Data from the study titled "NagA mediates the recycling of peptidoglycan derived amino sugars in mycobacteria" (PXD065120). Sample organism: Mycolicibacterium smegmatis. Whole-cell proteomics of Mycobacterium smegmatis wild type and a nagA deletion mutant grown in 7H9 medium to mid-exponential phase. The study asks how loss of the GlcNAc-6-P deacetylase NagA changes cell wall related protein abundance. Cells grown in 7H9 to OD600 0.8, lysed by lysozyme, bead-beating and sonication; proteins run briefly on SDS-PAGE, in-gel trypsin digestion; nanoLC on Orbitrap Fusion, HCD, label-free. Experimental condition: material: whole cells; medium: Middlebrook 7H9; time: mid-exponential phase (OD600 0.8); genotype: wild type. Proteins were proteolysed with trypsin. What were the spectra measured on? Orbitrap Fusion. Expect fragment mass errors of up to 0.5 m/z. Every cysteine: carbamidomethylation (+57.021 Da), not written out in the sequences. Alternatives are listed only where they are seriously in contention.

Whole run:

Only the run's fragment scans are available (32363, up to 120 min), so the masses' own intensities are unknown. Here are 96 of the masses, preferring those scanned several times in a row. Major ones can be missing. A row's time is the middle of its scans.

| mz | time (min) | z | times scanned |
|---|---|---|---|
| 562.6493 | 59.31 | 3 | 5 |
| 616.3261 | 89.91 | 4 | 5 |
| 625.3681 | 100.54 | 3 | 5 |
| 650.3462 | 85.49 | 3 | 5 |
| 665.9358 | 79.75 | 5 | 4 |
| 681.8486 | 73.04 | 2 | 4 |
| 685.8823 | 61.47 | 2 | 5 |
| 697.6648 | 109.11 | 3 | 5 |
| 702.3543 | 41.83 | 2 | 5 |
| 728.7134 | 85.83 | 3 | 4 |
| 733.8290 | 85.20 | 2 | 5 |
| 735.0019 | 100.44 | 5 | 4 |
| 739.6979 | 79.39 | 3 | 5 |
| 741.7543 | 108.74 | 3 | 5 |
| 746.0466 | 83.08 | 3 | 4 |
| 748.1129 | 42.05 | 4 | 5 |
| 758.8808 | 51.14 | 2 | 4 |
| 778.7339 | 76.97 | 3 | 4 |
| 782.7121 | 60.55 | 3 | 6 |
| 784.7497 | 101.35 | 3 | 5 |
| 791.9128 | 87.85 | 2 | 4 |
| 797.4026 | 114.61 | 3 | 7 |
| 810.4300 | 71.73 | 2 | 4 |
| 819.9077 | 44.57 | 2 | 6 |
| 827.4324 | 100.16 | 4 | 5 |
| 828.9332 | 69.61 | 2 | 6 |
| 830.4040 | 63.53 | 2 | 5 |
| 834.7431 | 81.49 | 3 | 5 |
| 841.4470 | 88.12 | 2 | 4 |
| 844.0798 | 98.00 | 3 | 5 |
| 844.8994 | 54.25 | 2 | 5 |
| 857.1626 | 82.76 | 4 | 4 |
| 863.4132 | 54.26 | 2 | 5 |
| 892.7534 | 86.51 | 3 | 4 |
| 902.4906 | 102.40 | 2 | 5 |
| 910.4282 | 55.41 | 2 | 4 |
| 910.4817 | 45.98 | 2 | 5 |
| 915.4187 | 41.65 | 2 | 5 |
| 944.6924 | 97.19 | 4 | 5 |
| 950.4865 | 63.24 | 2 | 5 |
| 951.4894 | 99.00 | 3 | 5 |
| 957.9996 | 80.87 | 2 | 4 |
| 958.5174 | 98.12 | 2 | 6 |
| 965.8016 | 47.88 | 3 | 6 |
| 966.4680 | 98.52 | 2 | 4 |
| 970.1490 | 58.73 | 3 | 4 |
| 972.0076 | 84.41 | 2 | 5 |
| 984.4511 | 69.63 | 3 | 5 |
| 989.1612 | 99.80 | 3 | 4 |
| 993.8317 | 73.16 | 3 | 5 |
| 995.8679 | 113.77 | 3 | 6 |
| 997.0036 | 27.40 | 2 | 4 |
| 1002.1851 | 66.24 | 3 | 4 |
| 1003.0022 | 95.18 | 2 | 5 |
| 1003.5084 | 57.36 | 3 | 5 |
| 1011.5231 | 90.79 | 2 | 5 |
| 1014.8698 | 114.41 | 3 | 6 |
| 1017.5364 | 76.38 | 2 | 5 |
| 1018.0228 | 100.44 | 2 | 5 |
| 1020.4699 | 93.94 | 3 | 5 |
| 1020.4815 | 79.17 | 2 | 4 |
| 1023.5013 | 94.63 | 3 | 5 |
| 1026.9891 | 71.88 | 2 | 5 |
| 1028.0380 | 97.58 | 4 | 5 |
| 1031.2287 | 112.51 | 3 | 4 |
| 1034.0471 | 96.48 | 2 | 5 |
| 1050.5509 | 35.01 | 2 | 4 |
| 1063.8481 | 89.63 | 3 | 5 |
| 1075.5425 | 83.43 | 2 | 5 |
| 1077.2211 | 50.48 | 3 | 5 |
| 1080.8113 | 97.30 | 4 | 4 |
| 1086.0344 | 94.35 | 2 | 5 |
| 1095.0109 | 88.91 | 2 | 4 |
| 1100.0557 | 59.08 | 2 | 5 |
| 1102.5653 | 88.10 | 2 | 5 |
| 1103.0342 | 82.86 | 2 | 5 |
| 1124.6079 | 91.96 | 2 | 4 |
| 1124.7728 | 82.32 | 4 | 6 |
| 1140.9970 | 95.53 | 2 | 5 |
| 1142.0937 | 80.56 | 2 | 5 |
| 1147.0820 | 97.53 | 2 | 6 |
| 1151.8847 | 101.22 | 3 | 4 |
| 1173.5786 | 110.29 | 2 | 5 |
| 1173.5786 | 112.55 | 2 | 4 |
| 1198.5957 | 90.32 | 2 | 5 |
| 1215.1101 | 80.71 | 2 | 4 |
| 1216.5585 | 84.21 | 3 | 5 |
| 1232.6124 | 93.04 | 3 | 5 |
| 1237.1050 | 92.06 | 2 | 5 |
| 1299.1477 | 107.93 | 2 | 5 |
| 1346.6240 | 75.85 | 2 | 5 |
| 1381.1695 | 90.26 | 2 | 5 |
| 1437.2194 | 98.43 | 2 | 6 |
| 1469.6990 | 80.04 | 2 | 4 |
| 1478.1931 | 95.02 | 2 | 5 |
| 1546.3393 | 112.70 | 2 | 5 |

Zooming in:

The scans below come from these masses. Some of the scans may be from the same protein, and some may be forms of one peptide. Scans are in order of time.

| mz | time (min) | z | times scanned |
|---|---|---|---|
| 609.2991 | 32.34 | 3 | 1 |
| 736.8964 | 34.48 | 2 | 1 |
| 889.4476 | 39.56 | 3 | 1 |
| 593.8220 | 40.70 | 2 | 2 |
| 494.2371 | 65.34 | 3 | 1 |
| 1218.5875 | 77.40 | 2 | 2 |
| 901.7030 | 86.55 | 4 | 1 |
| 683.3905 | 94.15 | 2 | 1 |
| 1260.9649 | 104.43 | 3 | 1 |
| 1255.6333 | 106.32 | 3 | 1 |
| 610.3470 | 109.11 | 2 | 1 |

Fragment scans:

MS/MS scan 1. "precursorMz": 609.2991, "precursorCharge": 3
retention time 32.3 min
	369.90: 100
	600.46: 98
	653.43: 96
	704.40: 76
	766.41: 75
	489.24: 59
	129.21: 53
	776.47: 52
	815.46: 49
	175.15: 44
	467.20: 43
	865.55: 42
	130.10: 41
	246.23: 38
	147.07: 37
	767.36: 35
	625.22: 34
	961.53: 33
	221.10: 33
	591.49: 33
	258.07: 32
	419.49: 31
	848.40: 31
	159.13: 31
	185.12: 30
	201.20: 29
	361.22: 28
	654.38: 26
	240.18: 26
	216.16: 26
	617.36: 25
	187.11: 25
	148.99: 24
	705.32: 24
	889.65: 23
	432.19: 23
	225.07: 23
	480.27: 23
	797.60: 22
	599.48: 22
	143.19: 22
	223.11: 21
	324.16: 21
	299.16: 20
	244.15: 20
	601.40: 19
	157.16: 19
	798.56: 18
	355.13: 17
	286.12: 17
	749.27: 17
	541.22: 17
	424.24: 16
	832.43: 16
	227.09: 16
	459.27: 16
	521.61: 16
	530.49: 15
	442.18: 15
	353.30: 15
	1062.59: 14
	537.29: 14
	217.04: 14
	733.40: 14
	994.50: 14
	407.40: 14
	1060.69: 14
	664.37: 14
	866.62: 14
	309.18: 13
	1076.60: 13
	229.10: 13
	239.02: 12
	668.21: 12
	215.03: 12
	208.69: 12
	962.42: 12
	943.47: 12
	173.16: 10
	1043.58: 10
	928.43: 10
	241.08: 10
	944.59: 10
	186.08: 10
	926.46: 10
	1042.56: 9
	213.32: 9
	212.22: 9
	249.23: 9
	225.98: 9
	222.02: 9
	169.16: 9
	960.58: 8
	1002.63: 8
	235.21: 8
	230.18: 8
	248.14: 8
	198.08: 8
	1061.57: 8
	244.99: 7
Peak labels:
129.21 → y_1-H2O
147.07 → y_1
159.13 → immonium W
185.12 → b_2-NH3
246.23 → y_2
432.19 → y_4
467.20 → b_4
489.24 → y_5
617.36 → y_6
653.43 → b_5
654.38 → b_5 13C
704.40 → y_7
705.32 → y_7 13C
766.41 → b_6
767.36 → b_6 13C
832.43 → y_8
865.55 → b_7
866.62 → b_7 13C
961.53 → y_9
962.42 → y_9 13C
994.50 → b_8
Assignment: SNQHWIVEQSQGGEVK
Probability correct: 0.99
Source protein: Acyl-CoA thioesterase (MSMEG_0580, A0QQ02)

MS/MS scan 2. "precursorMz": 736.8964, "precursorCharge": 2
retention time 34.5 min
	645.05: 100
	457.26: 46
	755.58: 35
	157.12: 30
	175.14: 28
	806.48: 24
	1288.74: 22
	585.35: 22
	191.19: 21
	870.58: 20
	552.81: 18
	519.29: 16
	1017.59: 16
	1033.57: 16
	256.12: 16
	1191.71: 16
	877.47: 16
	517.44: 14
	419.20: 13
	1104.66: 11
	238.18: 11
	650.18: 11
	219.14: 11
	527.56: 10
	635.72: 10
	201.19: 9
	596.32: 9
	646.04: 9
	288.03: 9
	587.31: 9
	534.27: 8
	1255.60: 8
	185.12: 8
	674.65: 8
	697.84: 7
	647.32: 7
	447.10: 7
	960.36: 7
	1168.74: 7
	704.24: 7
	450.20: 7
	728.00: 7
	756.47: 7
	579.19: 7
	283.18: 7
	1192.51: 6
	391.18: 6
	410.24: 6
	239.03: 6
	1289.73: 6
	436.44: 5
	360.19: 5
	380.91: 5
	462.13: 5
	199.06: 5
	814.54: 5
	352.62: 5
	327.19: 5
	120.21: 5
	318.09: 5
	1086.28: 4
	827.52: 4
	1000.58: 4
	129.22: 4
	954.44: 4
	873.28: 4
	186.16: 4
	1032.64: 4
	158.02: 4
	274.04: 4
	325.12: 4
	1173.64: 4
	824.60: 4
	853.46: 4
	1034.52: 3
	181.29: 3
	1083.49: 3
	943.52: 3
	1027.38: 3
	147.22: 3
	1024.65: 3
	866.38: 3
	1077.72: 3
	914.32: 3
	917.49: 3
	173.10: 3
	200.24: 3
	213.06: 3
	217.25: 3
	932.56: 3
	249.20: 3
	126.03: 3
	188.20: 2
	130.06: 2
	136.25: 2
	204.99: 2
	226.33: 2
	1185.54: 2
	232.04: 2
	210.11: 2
Peak labels:
136.25 → immonium Y
157.12 → a_2 or y_1-H2O
175.14 → y_1
185.12 → b_2
360.19 → y_3
457.26 → y_4
517.44 → y_9 2+
552.81 → y_10 2+
585.35 → b_6-H2O or y_5
596.32 → y_11 2+
645.05 → y_12 2+
650.18 → b_13 2+
728.00 → p-H2O 2+
755.58 → y_7
756.47 → y_7 13C
870.58 → y_8
1033.57 → y_9
1034.52 → y_9 13C
1104.66 → y_10
1173.64 → y_11-H2O
1191.71 → y_11
1288.74 → y_12
1289.73 → y_12 13C
Assignment: AIPSAYDGLKPGQR
Probability correct: 0.99
Source protein: Topoisomerase subunit TopoM (topoM, A0QPN1)

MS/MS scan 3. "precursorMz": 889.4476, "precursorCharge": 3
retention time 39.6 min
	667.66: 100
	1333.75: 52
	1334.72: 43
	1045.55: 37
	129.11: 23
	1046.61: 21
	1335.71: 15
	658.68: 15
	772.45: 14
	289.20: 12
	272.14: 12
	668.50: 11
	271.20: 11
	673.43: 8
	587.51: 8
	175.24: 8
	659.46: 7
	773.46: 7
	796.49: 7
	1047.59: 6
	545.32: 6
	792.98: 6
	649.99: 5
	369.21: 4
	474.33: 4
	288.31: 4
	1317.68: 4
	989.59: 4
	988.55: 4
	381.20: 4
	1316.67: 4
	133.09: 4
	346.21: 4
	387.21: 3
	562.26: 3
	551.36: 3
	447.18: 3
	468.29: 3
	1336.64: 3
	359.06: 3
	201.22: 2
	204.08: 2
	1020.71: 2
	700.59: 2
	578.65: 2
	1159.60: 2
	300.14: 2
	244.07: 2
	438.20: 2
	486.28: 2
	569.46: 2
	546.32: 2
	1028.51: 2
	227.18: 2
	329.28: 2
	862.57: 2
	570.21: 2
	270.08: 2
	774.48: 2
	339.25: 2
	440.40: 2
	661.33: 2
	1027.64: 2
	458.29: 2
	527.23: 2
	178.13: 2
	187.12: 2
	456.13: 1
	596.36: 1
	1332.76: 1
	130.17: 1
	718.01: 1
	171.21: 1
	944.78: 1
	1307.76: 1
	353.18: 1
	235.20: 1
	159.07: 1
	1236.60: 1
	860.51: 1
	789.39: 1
Peak labels: no assignments
Assignment: unknown

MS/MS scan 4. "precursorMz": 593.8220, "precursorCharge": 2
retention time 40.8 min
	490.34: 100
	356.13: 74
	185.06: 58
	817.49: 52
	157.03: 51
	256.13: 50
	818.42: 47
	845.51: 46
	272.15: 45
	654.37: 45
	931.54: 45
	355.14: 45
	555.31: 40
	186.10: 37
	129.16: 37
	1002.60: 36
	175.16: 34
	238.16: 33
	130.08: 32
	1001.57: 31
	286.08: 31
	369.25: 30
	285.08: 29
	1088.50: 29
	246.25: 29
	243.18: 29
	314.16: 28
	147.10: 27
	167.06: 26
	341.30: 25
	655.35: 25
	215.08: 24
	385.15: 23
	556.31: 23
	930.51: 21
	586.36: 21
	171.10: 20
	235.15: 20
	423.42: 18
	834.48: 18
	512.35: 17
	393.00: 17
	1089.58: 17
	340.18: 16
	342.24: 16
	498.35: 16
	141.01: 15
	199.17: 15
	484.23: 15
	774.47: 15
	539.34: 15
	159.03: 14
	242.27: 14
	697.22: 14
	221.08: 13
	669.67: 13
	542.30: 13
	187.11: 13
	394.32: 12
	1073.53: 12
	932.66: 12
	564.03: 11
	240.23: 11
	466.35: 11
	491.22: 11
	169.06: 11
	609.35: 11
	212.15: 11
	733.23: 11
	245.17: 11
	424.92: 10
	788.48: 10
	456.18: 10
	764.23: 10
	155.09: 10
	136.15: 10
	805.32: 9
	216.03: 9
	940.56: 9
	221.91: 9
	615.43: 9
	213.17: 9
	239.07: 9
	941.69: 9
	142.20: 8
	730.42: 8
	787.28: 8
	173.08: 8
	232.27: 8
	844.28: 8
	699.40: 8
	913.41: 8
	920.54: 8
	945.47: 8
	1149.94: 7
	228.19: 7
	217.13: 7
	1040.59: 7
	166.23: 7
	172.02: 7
Peak labels:
129.16 → y_1-H2O
147.10 → y_1
215.08 → a_4
228.19 → y_2-H2O
243.18 → b_4
246.25 → y_2
314.16 → a_5
342.24 → b_5
423.42 → y_7 2+
490.34 → y_4
491.22 → y_4 13C
542.30 → b_7-H2O
609.35 → y_5-H2O
774.47 → y_6
845.51 → y_7
913.41 → a_10
1001.57 → y_9
1040.59 → b_11
Assignment: GGAGVAFHPFVK
Probability correct: 0.99
Source protein: Topoisomerase subunit TopoM (topoM, A0QPN1)

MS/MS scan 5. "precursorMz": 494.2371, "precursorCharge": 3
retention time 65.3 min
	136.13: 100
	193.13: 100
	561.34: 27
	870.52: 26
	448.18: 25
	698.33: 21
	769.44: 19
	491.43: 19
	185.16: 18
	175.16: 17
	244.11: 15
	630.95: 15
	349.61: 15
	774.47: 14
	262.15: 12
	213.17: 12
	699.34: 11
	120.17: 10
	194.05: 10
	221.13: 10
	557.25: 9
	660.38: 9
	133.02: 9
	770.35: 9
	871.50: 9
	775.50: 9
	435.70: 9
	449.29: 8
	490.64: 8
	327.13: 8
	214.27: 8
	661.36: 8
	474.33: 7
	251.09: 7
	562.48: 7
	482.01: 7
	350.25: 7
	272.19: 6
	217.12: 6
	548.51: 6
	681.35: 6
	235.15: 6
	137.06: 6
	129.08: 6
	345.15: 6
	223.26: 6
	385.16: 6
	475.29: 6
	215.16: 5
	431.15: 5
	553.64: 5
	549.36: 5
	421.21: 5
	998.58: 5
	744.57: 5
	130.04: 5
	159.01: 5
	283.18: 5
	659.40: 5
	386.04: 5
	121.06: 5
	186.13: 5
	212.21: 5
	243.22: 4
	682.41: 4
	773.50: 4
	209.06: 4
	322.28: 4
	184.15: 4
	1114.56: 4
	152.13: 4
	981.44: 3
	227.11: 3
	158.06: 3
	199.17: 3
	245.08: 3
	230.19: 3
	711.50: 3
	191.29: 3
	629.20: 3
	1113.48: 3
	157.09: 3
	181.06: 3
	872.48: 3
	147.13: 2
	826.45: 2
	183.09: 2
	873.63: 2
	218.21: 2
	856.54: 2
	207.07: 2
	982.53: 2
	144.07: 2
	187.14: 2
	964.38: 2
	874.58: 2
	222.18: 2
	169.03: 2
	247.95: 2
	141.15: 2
Peak labels:
120.17 → immonium F
136.13 → immonium Y
157.09 → y_1-H2O
175.16 → y_1
193.13 → a_2
221.13 → b_2
244.11 → y_2-H2O
262.15 → y_2
435.70 → y_7 2+
448.18 → y_3
449.29 → y_3 13C
557.25 → y_9 2+
561.34 → y_4
562.48 → y_4 13C
630.95 → y_10 2+
681.35 → y_5-NH3
698.33 → y_5
699.34 → y_5 13C
769.44 → y_6
770.35 → y_6 13C
870.52 → y_7
871.50 → y_7 13C
998.58 → y_8
1113.48 → y_9
Assignment: GYFDQTAHLWSR
Probability correct: 0.99
Source protein: Acyl-CoA thioesterase (MSMEG_0580, A0QQ02)

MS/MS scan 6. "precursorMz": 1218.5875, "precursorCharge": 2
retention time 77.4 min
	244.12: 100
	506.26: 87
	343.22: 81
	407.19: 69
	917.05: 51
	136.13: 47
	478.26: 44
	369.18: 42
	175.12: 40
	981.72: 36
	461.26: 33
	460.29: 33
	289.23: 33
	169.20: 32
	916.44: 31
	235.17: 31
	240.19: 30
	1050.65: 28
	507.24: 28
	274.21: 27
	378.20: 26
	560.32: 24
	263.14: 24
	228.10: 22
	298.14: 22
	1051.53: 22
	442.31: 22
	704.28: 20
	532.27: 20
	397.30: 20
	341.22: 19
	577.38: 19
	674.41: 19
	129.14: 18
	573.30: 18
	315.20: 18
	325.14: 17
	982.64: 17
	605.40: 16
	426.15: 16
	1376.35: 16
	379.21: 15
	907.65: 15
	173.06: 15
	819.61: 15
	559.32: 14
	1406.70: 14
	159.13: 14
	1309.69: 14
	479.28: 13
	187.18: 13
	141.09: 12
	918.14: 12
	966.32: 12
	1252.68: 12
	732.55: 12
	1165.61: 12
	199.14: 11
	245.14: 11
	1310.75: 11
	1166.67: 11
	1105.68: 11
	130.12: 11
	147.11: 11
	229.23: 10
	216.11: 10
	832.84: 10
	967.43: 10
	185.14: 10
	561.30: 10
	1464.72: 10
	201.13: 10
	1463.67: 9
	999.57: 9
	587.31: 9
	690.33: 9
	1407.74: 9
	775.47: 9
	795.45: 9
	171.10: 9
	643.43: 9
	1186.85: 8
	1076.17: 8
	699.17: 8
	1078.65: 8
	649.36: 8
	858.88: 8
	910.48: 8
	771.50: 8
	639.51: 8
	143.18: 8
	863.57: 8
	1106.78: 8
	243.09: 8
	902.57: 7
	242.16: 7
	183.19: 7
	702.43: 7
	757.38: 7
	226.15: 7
Peak labels:
159.13 → immonium W
175.12 → y_1
235.17 → a_2
263.14 → b_2
274.21 → y_2
378.20 → b_3
407.19 → a_4
442.31 → y_3-H2O
460.29 → y_3
478.26 → a_5
506.26 → b_5
507.24 → b_5 13C
573.30 → y_4
577.38 → a_6
587.31 → b_6-H2O
605.40 → b_6
674.41 → y_5
702.43 → b_7
732.55 → y_14 2+
757.38 → y_6-H2O
775.47 → y_6
858.88 → y_17-H2O 2+
916.44 → y_18 2+
1050.65 → y_9
1051.53 → y_9 13C
1165.61 → y_10
1252.68 → y_11
1309.69 → y_12
1310.75 → y_12 13C
1406.70 → y_13
1407.74 → y_13 13C
1463.67 → y_14
1464.72 → y_14 13C
Assignment: YVDGAVPAAEGPGSDSSTTTLWVR
Probability correct: 0.99
Source protein: Acyl-CoA thioesterase (MSMEG_0580, A0QQ02)

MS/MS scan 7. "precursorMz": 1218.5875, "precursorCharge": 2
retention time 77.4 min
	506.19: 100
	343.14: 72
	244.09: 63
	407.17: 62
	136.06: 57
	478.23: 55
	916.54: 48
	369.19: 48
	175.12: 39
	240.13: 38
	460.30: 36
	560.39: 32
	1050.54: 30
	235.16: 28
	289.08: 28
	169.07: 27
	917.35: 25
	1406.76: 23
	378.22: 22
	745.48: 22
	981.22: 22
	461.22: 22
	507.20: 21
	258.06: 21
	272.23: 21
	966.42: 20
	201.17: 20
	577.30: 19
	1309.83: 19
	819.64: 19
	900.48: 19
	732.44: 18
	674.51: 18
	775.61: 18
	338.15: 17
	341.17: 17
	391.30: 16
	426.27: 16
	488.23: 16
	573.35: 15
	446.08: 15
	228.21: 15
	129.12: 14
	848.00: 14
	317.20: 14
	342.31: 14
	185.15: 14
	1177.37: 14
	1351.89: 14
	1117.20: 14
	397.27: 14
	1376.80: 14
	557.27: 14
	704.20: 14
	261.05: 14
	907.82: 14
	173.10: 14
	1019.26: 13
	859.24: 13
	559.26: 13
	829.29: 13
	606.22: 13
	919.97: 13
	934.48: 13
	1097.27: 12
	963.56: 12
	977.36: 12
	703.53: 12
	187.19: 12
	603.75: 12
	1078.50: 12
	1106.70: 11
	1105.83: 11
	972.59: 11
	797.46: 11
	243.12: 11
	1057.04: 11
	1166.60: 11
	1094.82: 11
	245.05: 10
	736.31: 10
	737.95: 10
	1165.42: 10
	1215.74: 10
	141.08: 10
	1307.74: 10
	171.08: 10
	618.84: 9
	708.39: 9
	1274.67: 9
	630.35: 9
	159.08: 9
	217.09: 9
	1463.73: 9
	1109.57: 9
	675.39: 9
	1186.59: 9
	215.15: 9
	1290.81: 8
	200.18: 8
Same precursor as scan 6 and at about the same time. Recurring here: scan 6's y_3, y_4, y_6, y_9, y_13, y_14, y_14 2+ and y_18 2+.
Peak labels:
159.08 → immonium W
175.12 → y_1
235.16 → a_2
378.22 → b_3
407.17 → a_4
460.30 → y_3
478.23 → a_5
488.23 → b_5-H2O
506.19 → b_5
507.20 → b_5 13C
573.35 → y_4
577.30 → a_6
674.51 → y_5 or a_7
732.44 → y_14 2+
745.48 → a_8
775.61 → y_6
916.54 → y_18 2+
963.56 → y_8
1050.54 → y_9
1109.57 → b_12-H2O
1166.60 → b_13-H2O
1406.76 → y_13
1463.73 → y_14
Assignment: YVDGAVPAAEGPGSDSSTTTLWVR
Probability correct: 0.99
Source protein: Acyl-CoA thioesterase (MSMEG_0580, A0QQ02)

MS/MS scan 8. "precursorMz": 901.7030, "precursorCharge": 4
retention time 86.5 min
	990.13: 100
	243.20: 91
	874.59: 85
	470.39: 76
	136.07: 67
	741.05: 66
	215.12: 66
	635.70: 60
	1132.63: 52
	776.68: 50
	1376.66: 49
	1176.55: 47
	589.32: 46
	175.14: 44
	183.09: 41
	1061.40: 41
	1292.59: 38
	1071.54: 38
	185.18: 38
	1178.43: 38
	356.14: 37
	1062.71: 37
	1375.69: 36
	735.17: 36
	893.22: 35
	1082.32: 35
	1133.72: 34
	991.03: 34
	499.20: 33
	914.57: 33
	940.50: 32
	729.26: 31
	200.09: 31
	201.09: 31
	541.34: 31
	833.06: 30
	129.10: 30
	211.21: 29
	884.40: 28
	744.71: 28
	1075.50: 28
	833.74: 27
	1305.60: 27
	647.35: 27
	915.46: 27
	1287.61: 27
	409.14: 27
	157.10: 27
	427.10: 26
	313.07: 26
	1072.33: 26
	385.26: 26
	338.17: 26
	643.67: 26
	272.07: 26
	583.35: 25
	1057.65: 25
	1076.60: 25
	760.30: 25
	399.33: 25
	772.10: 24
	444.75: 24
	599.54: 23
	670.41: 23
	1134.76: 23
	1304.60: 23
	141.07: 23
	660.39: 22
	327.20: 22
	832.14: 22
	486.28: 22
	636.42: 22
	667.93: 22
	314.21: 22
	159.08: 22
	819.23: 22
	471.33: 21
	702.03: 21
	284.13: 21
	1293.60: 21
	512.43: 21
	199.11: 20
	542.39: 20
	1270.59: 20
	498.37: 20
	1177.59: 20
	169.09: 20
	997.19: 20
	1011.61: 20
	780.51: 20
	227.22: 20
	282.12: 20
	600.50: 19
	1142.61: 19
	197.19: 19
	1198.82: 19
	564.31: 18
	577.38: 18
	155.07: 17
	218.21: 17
Peak labels:
129.10 → y_1-H2O
136.07 → immonium Y
157.10 → a_2 or b_3 2+
185.18 → b_2
282.12 → b_5 2+
313.07 → b_3
577.38 → y_5
660.39 → b_6
741.05 → b_13 2+
776.68 → b_14 2+
833.06 → b_15 2+
990.13 → b_18 2+
1011.61 → y_9
1062.71 → y_20 2+
1071.54 → b_19 2+
1082.32 → y_10
1142.61 → b_10
1270.59 → b_11
1292.59 → y_12
1293.60 → y_12 13C
Assignment: AIQLHPQCHGQPIALTVNYVAPIADGDFDVDTK
Probability correct: 0.99
Source protein: Acyl-CoA thioesterase (MSMEG_0580, A0QQ02)

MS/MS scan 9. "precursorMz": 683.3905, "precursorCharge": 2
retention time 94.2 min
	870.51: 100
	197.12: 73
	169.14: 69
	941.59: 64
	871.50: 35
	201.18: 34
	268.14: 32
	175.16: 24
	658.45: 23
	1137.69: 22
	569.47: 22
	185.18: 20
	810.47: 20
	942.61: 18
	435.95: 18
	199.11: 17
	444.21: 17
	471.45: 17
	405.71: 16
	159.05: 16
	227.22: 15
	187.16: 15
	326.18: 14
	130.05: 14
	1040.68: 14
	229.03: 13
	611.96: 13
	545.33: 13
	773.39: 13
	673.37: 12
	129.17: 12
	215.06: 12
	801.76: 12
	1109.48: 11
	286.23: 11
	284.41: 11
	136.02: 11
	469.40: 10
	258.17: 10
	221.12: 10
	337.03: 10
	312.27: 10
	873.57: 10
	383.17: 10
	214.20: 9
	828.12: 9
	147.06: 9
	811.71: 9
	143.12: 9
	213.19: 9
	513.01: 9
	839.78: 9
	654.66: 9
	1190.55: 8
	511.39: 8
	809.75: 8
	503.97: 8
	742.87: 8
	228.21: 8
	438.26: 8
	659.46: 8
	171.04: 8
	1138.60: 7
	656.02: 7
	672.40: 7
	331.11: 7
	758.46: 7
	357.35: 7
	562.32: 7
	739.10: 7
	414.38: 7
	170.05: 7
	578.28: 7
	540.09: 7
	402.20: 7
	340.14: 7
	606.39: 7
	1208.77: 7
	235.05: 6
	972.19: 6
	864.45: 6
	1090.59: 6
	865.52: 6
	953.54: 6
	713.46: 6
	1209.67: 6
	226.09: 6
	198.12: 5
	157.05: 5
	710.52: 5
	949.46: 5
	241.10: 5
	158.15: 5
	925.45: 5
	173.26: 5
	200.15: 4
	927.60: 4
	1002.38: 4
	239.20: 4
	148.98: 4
Peak labels:
157.05 → y_1-H2O
175.16 → y_1
201.18 → a_2
229.03 → b_2
326.18 → b_3
435.95 → y_8 2+
444.21 → y_4
471.45 → y_9 2+
545.33 → y_5
569.47 → y_11 2+
658.45 → y_6
659.46 → y_6 13C
773.39 → y_7
870.51 → y_8
871.50 → y_8 13C
941.59 → y_9
942.61 → y_9 13C
1040.68 → y_10
1137.69 → y_11
1138.60 → y_11 13C
Assignment: DIPVAPDITGLVR
Probability correct: 0.99
Source protein: Topoisomerase subunit TopoM (topoM, A0QPN1)

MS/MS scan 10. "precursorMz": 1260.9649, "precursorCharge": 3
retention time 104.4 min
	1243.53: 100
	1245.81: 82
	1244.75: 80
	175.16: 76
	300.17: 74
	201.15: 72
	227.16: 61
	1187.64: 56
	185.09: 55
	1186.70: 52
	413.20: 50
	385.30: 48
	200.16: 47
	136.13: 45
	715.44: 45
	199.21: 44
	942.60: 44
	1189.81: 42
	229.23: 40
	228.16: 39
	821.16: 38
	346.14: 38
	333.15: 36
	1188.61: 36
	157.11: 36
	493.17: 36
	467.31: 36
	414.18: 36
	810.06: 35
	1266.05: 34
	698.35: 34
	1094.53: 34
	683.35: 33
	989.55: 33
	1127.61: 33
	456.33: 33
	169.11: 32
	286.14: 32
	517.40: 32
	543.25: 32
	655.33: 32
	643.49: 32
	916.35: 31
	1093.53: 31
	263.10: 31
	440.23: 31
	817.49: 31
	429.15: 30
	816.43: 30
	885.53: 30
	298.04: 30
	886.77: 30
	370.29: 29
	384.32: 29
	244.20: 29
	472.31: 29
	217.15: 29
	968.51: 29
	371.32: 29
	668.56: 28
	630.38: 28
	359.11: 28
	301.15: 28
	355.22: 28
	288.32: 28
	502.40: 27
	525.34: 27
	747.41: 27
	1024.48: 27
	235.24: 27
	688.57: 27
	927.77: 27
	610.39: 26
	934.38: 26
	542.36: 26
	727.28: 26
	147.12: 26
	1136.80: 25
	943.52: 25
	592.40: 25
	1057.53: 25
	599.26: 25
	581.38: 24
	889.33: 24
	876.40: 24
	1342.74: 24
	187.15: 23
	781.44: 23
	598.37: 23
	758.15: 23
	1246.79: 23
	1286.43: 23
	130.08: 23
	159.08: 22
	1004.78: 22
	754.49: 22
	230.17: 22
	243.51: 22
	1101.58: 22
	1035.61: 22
Peak labels:
157.11 → a_2 or y_1-H2O
159.08 → immonium W
175.16 → y_1
185.09 → b_2
201.15 → y_3 2+
288.32 → y_2
300.17 → b_3
413.20 → b_4
472.31 → y_4
525.34 → y_5-H2O
543.25 → y_5
610.39 → a_6
715.44 → y_7
885.53 → y_9
942.60 → y_10
943.52 → y_10 13C
1057.53 → b_11-H2O
1093.53 → y_21 2+
1186.70 → y_12
1187.64 → y_23 2+
1342.74 → y_14
Assignment: AIDLQPAGDGHFQGSTVPEWANM[+15.9949]VGPFGGITAAALIR
Probability correct: 0.90
Source protein: Acyl-CoA thioesterase (MSMEG_0580, A0QQ02)

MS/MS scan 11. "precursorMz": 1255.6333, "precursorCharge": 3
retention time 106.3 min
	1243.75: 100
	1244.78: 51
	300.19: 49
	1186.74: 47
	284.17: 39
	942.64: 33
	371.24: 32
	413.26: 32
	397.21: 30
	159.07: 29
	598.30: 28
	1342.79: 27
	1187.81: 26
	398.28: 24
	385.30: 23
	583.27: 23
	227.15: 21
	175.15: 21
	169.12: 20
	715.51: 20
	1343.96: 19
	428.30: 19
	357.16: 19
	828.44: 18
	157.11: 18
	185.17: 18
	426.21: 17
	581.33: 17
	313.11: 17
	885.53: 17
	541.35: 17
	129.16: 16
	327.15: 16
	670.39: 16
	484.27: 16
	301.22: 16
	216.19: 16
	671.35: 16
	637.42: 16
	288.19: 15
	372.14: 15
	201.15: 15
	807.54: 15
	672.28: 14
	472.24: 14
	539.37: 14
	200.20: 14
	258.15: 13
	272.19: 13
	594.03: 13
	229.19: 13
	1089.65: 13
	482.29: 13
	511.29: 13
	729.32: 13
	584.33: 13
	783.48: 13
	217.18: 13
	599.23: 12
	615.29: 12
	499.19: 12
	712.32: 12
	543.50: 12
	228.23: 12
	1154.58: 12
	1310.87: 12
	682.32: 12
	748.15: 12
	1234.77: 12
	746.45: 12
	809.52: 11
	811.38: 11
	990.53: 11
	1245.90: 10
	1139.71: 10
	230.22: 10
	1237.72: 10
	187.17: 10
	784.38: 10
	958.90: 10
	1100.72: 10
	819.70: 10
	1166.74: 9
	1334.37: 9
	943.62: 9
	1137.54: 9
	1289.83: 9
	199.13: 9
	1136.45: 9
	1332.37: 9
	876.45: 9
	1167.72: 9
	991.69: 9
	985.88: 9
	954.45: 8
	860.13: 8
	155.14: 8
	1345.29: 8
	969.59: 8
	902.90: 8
Compared with scan 10, the neutral mass is about 15.99 Da lighter. Shared peaks include that scan's y_1, y_2, y_5, y_7, y_9, y_10, y_12 and y_14.
Peak labels:
157.11 → y_1-H2O or a_2
159.07 → immonium W
175.15 → y_1
185.17 → b_2
272.19 → a_3 or y_5 2+
288.19 → y_2
300.19 → b_3
385.30 → a_4
413.26 → b_4
541.35 → b_5
543.50 → y_5
594.03 → y_12 2+
715.51 → y_7
828.44 → y_8
885.53 → y_9
942.64 → y_10
943.62 → y_10 13C
1089.65 → y_11
1186.74 → y_12
1187.81 → y_12 13C
1243.75 → y_13
1244.78 → y_13 13C
1342.79 → y_14
1343.96 → y_14 13C
Assignment: AIDLQPAGDGHFQGSTVPEWANMVGPFGGITAAALIR
Probability correct: 0.99
Source protein: Acyl-CoA thioesterase (MSMEG_0580, A0QQ02)

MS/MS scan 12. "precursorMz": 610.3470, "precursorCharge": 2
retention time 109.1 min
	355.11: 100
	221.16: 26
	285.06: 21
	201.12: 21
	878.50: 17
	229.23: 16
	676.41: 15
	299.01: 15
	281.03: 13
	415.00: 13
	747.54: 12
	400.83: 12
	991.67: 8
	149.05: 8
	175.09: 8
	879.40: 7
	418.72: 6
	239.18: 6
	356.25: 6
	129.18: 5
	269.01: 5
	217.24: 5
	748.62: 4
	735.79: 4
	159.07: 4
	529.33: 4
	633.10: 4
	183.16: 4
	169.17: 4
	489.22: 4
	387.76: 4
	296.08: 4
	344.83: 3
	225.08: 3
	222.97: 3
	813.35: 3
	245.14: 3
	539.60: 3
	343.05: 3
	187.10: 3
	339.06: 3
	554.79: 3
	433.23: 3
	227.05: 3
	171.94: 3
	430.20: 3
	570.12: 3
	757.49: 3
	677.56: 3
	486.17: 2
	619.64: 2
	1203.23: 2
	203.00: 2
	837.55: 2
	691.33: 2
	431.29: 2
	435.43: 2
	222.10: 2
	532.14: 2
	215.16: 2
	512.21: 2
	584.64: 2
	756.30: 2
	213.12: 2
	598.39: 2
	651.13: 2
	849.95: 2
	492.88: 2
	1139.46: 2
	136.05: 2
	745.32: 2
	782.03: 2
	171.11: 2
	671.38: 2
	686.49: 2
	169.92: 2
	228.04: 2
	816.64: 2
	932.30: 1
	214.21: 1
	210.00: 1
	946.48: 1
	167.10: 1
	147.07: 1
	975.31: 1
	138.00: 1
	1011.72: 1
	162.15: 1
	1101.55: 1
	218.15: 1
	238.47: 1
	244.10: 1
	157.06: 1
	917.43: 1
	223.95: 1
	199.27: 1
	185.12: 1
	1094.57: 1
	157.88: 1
Peak labels:
175.09 → y_1
201.12 → a_2
229.23 → b_2
529.33 → y_4
676.41 → y_5
677.56 → y_5 13C
691.33 → b_6
747.54 → y_6
748.62 → y_6 13C
878.50 → y_7
879.40 → y_7 13C
991.67 → y_8
Assignment: DLIMAFLQLR
Probability correct: 0.99
Source protein: Topoisomerase subunit TopoM (topoM, A0QPN1)

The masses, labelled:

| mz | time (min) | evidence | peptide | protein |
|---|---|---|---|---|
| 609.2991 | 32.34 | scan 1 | SNQHWIVEQSQGGEVK | Acyl-CoA thioesterase (A0QQ02) |
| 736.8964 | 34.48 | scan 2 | AIPSAYDGLKPGQR | topoM |
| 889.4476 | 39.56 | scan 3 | unknown | - |
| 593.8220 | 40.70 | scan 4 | GGAGVAFHPFVK | topoM |
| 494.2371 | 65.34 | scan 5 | GYFDQTAHLWSR | Acyl-CoA thioesterase (A0QQ02) |
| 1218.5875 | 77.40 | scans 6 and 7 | YVDGAVPAAEGPGSDSSTTTLWVR | Acyl-CoA thioesterase (A0QQ02) |
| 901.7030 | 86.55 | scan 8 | AIQLHPQCHGQPIALTVNYVAPIADGDFDVDTK | Acyl-CoA thioesterase (A0QQ02) |
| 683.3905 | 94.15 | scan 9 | DIPVAPDITGLVR | topoM |
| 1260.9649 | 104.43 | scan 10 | AIDLQPAGDGHFQGSTVPEWANM[+15.9949]VGPFGGITAAALIR | Acyl-CoA thioesterase (A0QQ02) |
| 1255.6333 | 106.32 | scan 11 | AIDLQPAGDGHFQGSTVPEWANMVGPFGGITAAALIR | Acyl-CoA thioesterase (A0QQ02) |
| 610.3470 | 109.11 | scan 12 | DLIMAFLQLR | topoM |

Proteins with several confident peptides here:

- Scans 1, 5, 6, 7, 8, 10 and 11: 5 peptides of Acyl-CoA thioesterase (MSMEG_0580, A0QQ02). These scans cover residues 7-76, 83-98, 145-168 and 237-248 of its 264 residues.
- Scans 2, 4, 9 and 12: 4 peptides of Topoisomerase subunit TopoM (topoM, A0QPN1). These scans cover residues 40-53, 351-360, 560-572 and 657-668 of its 713 residues.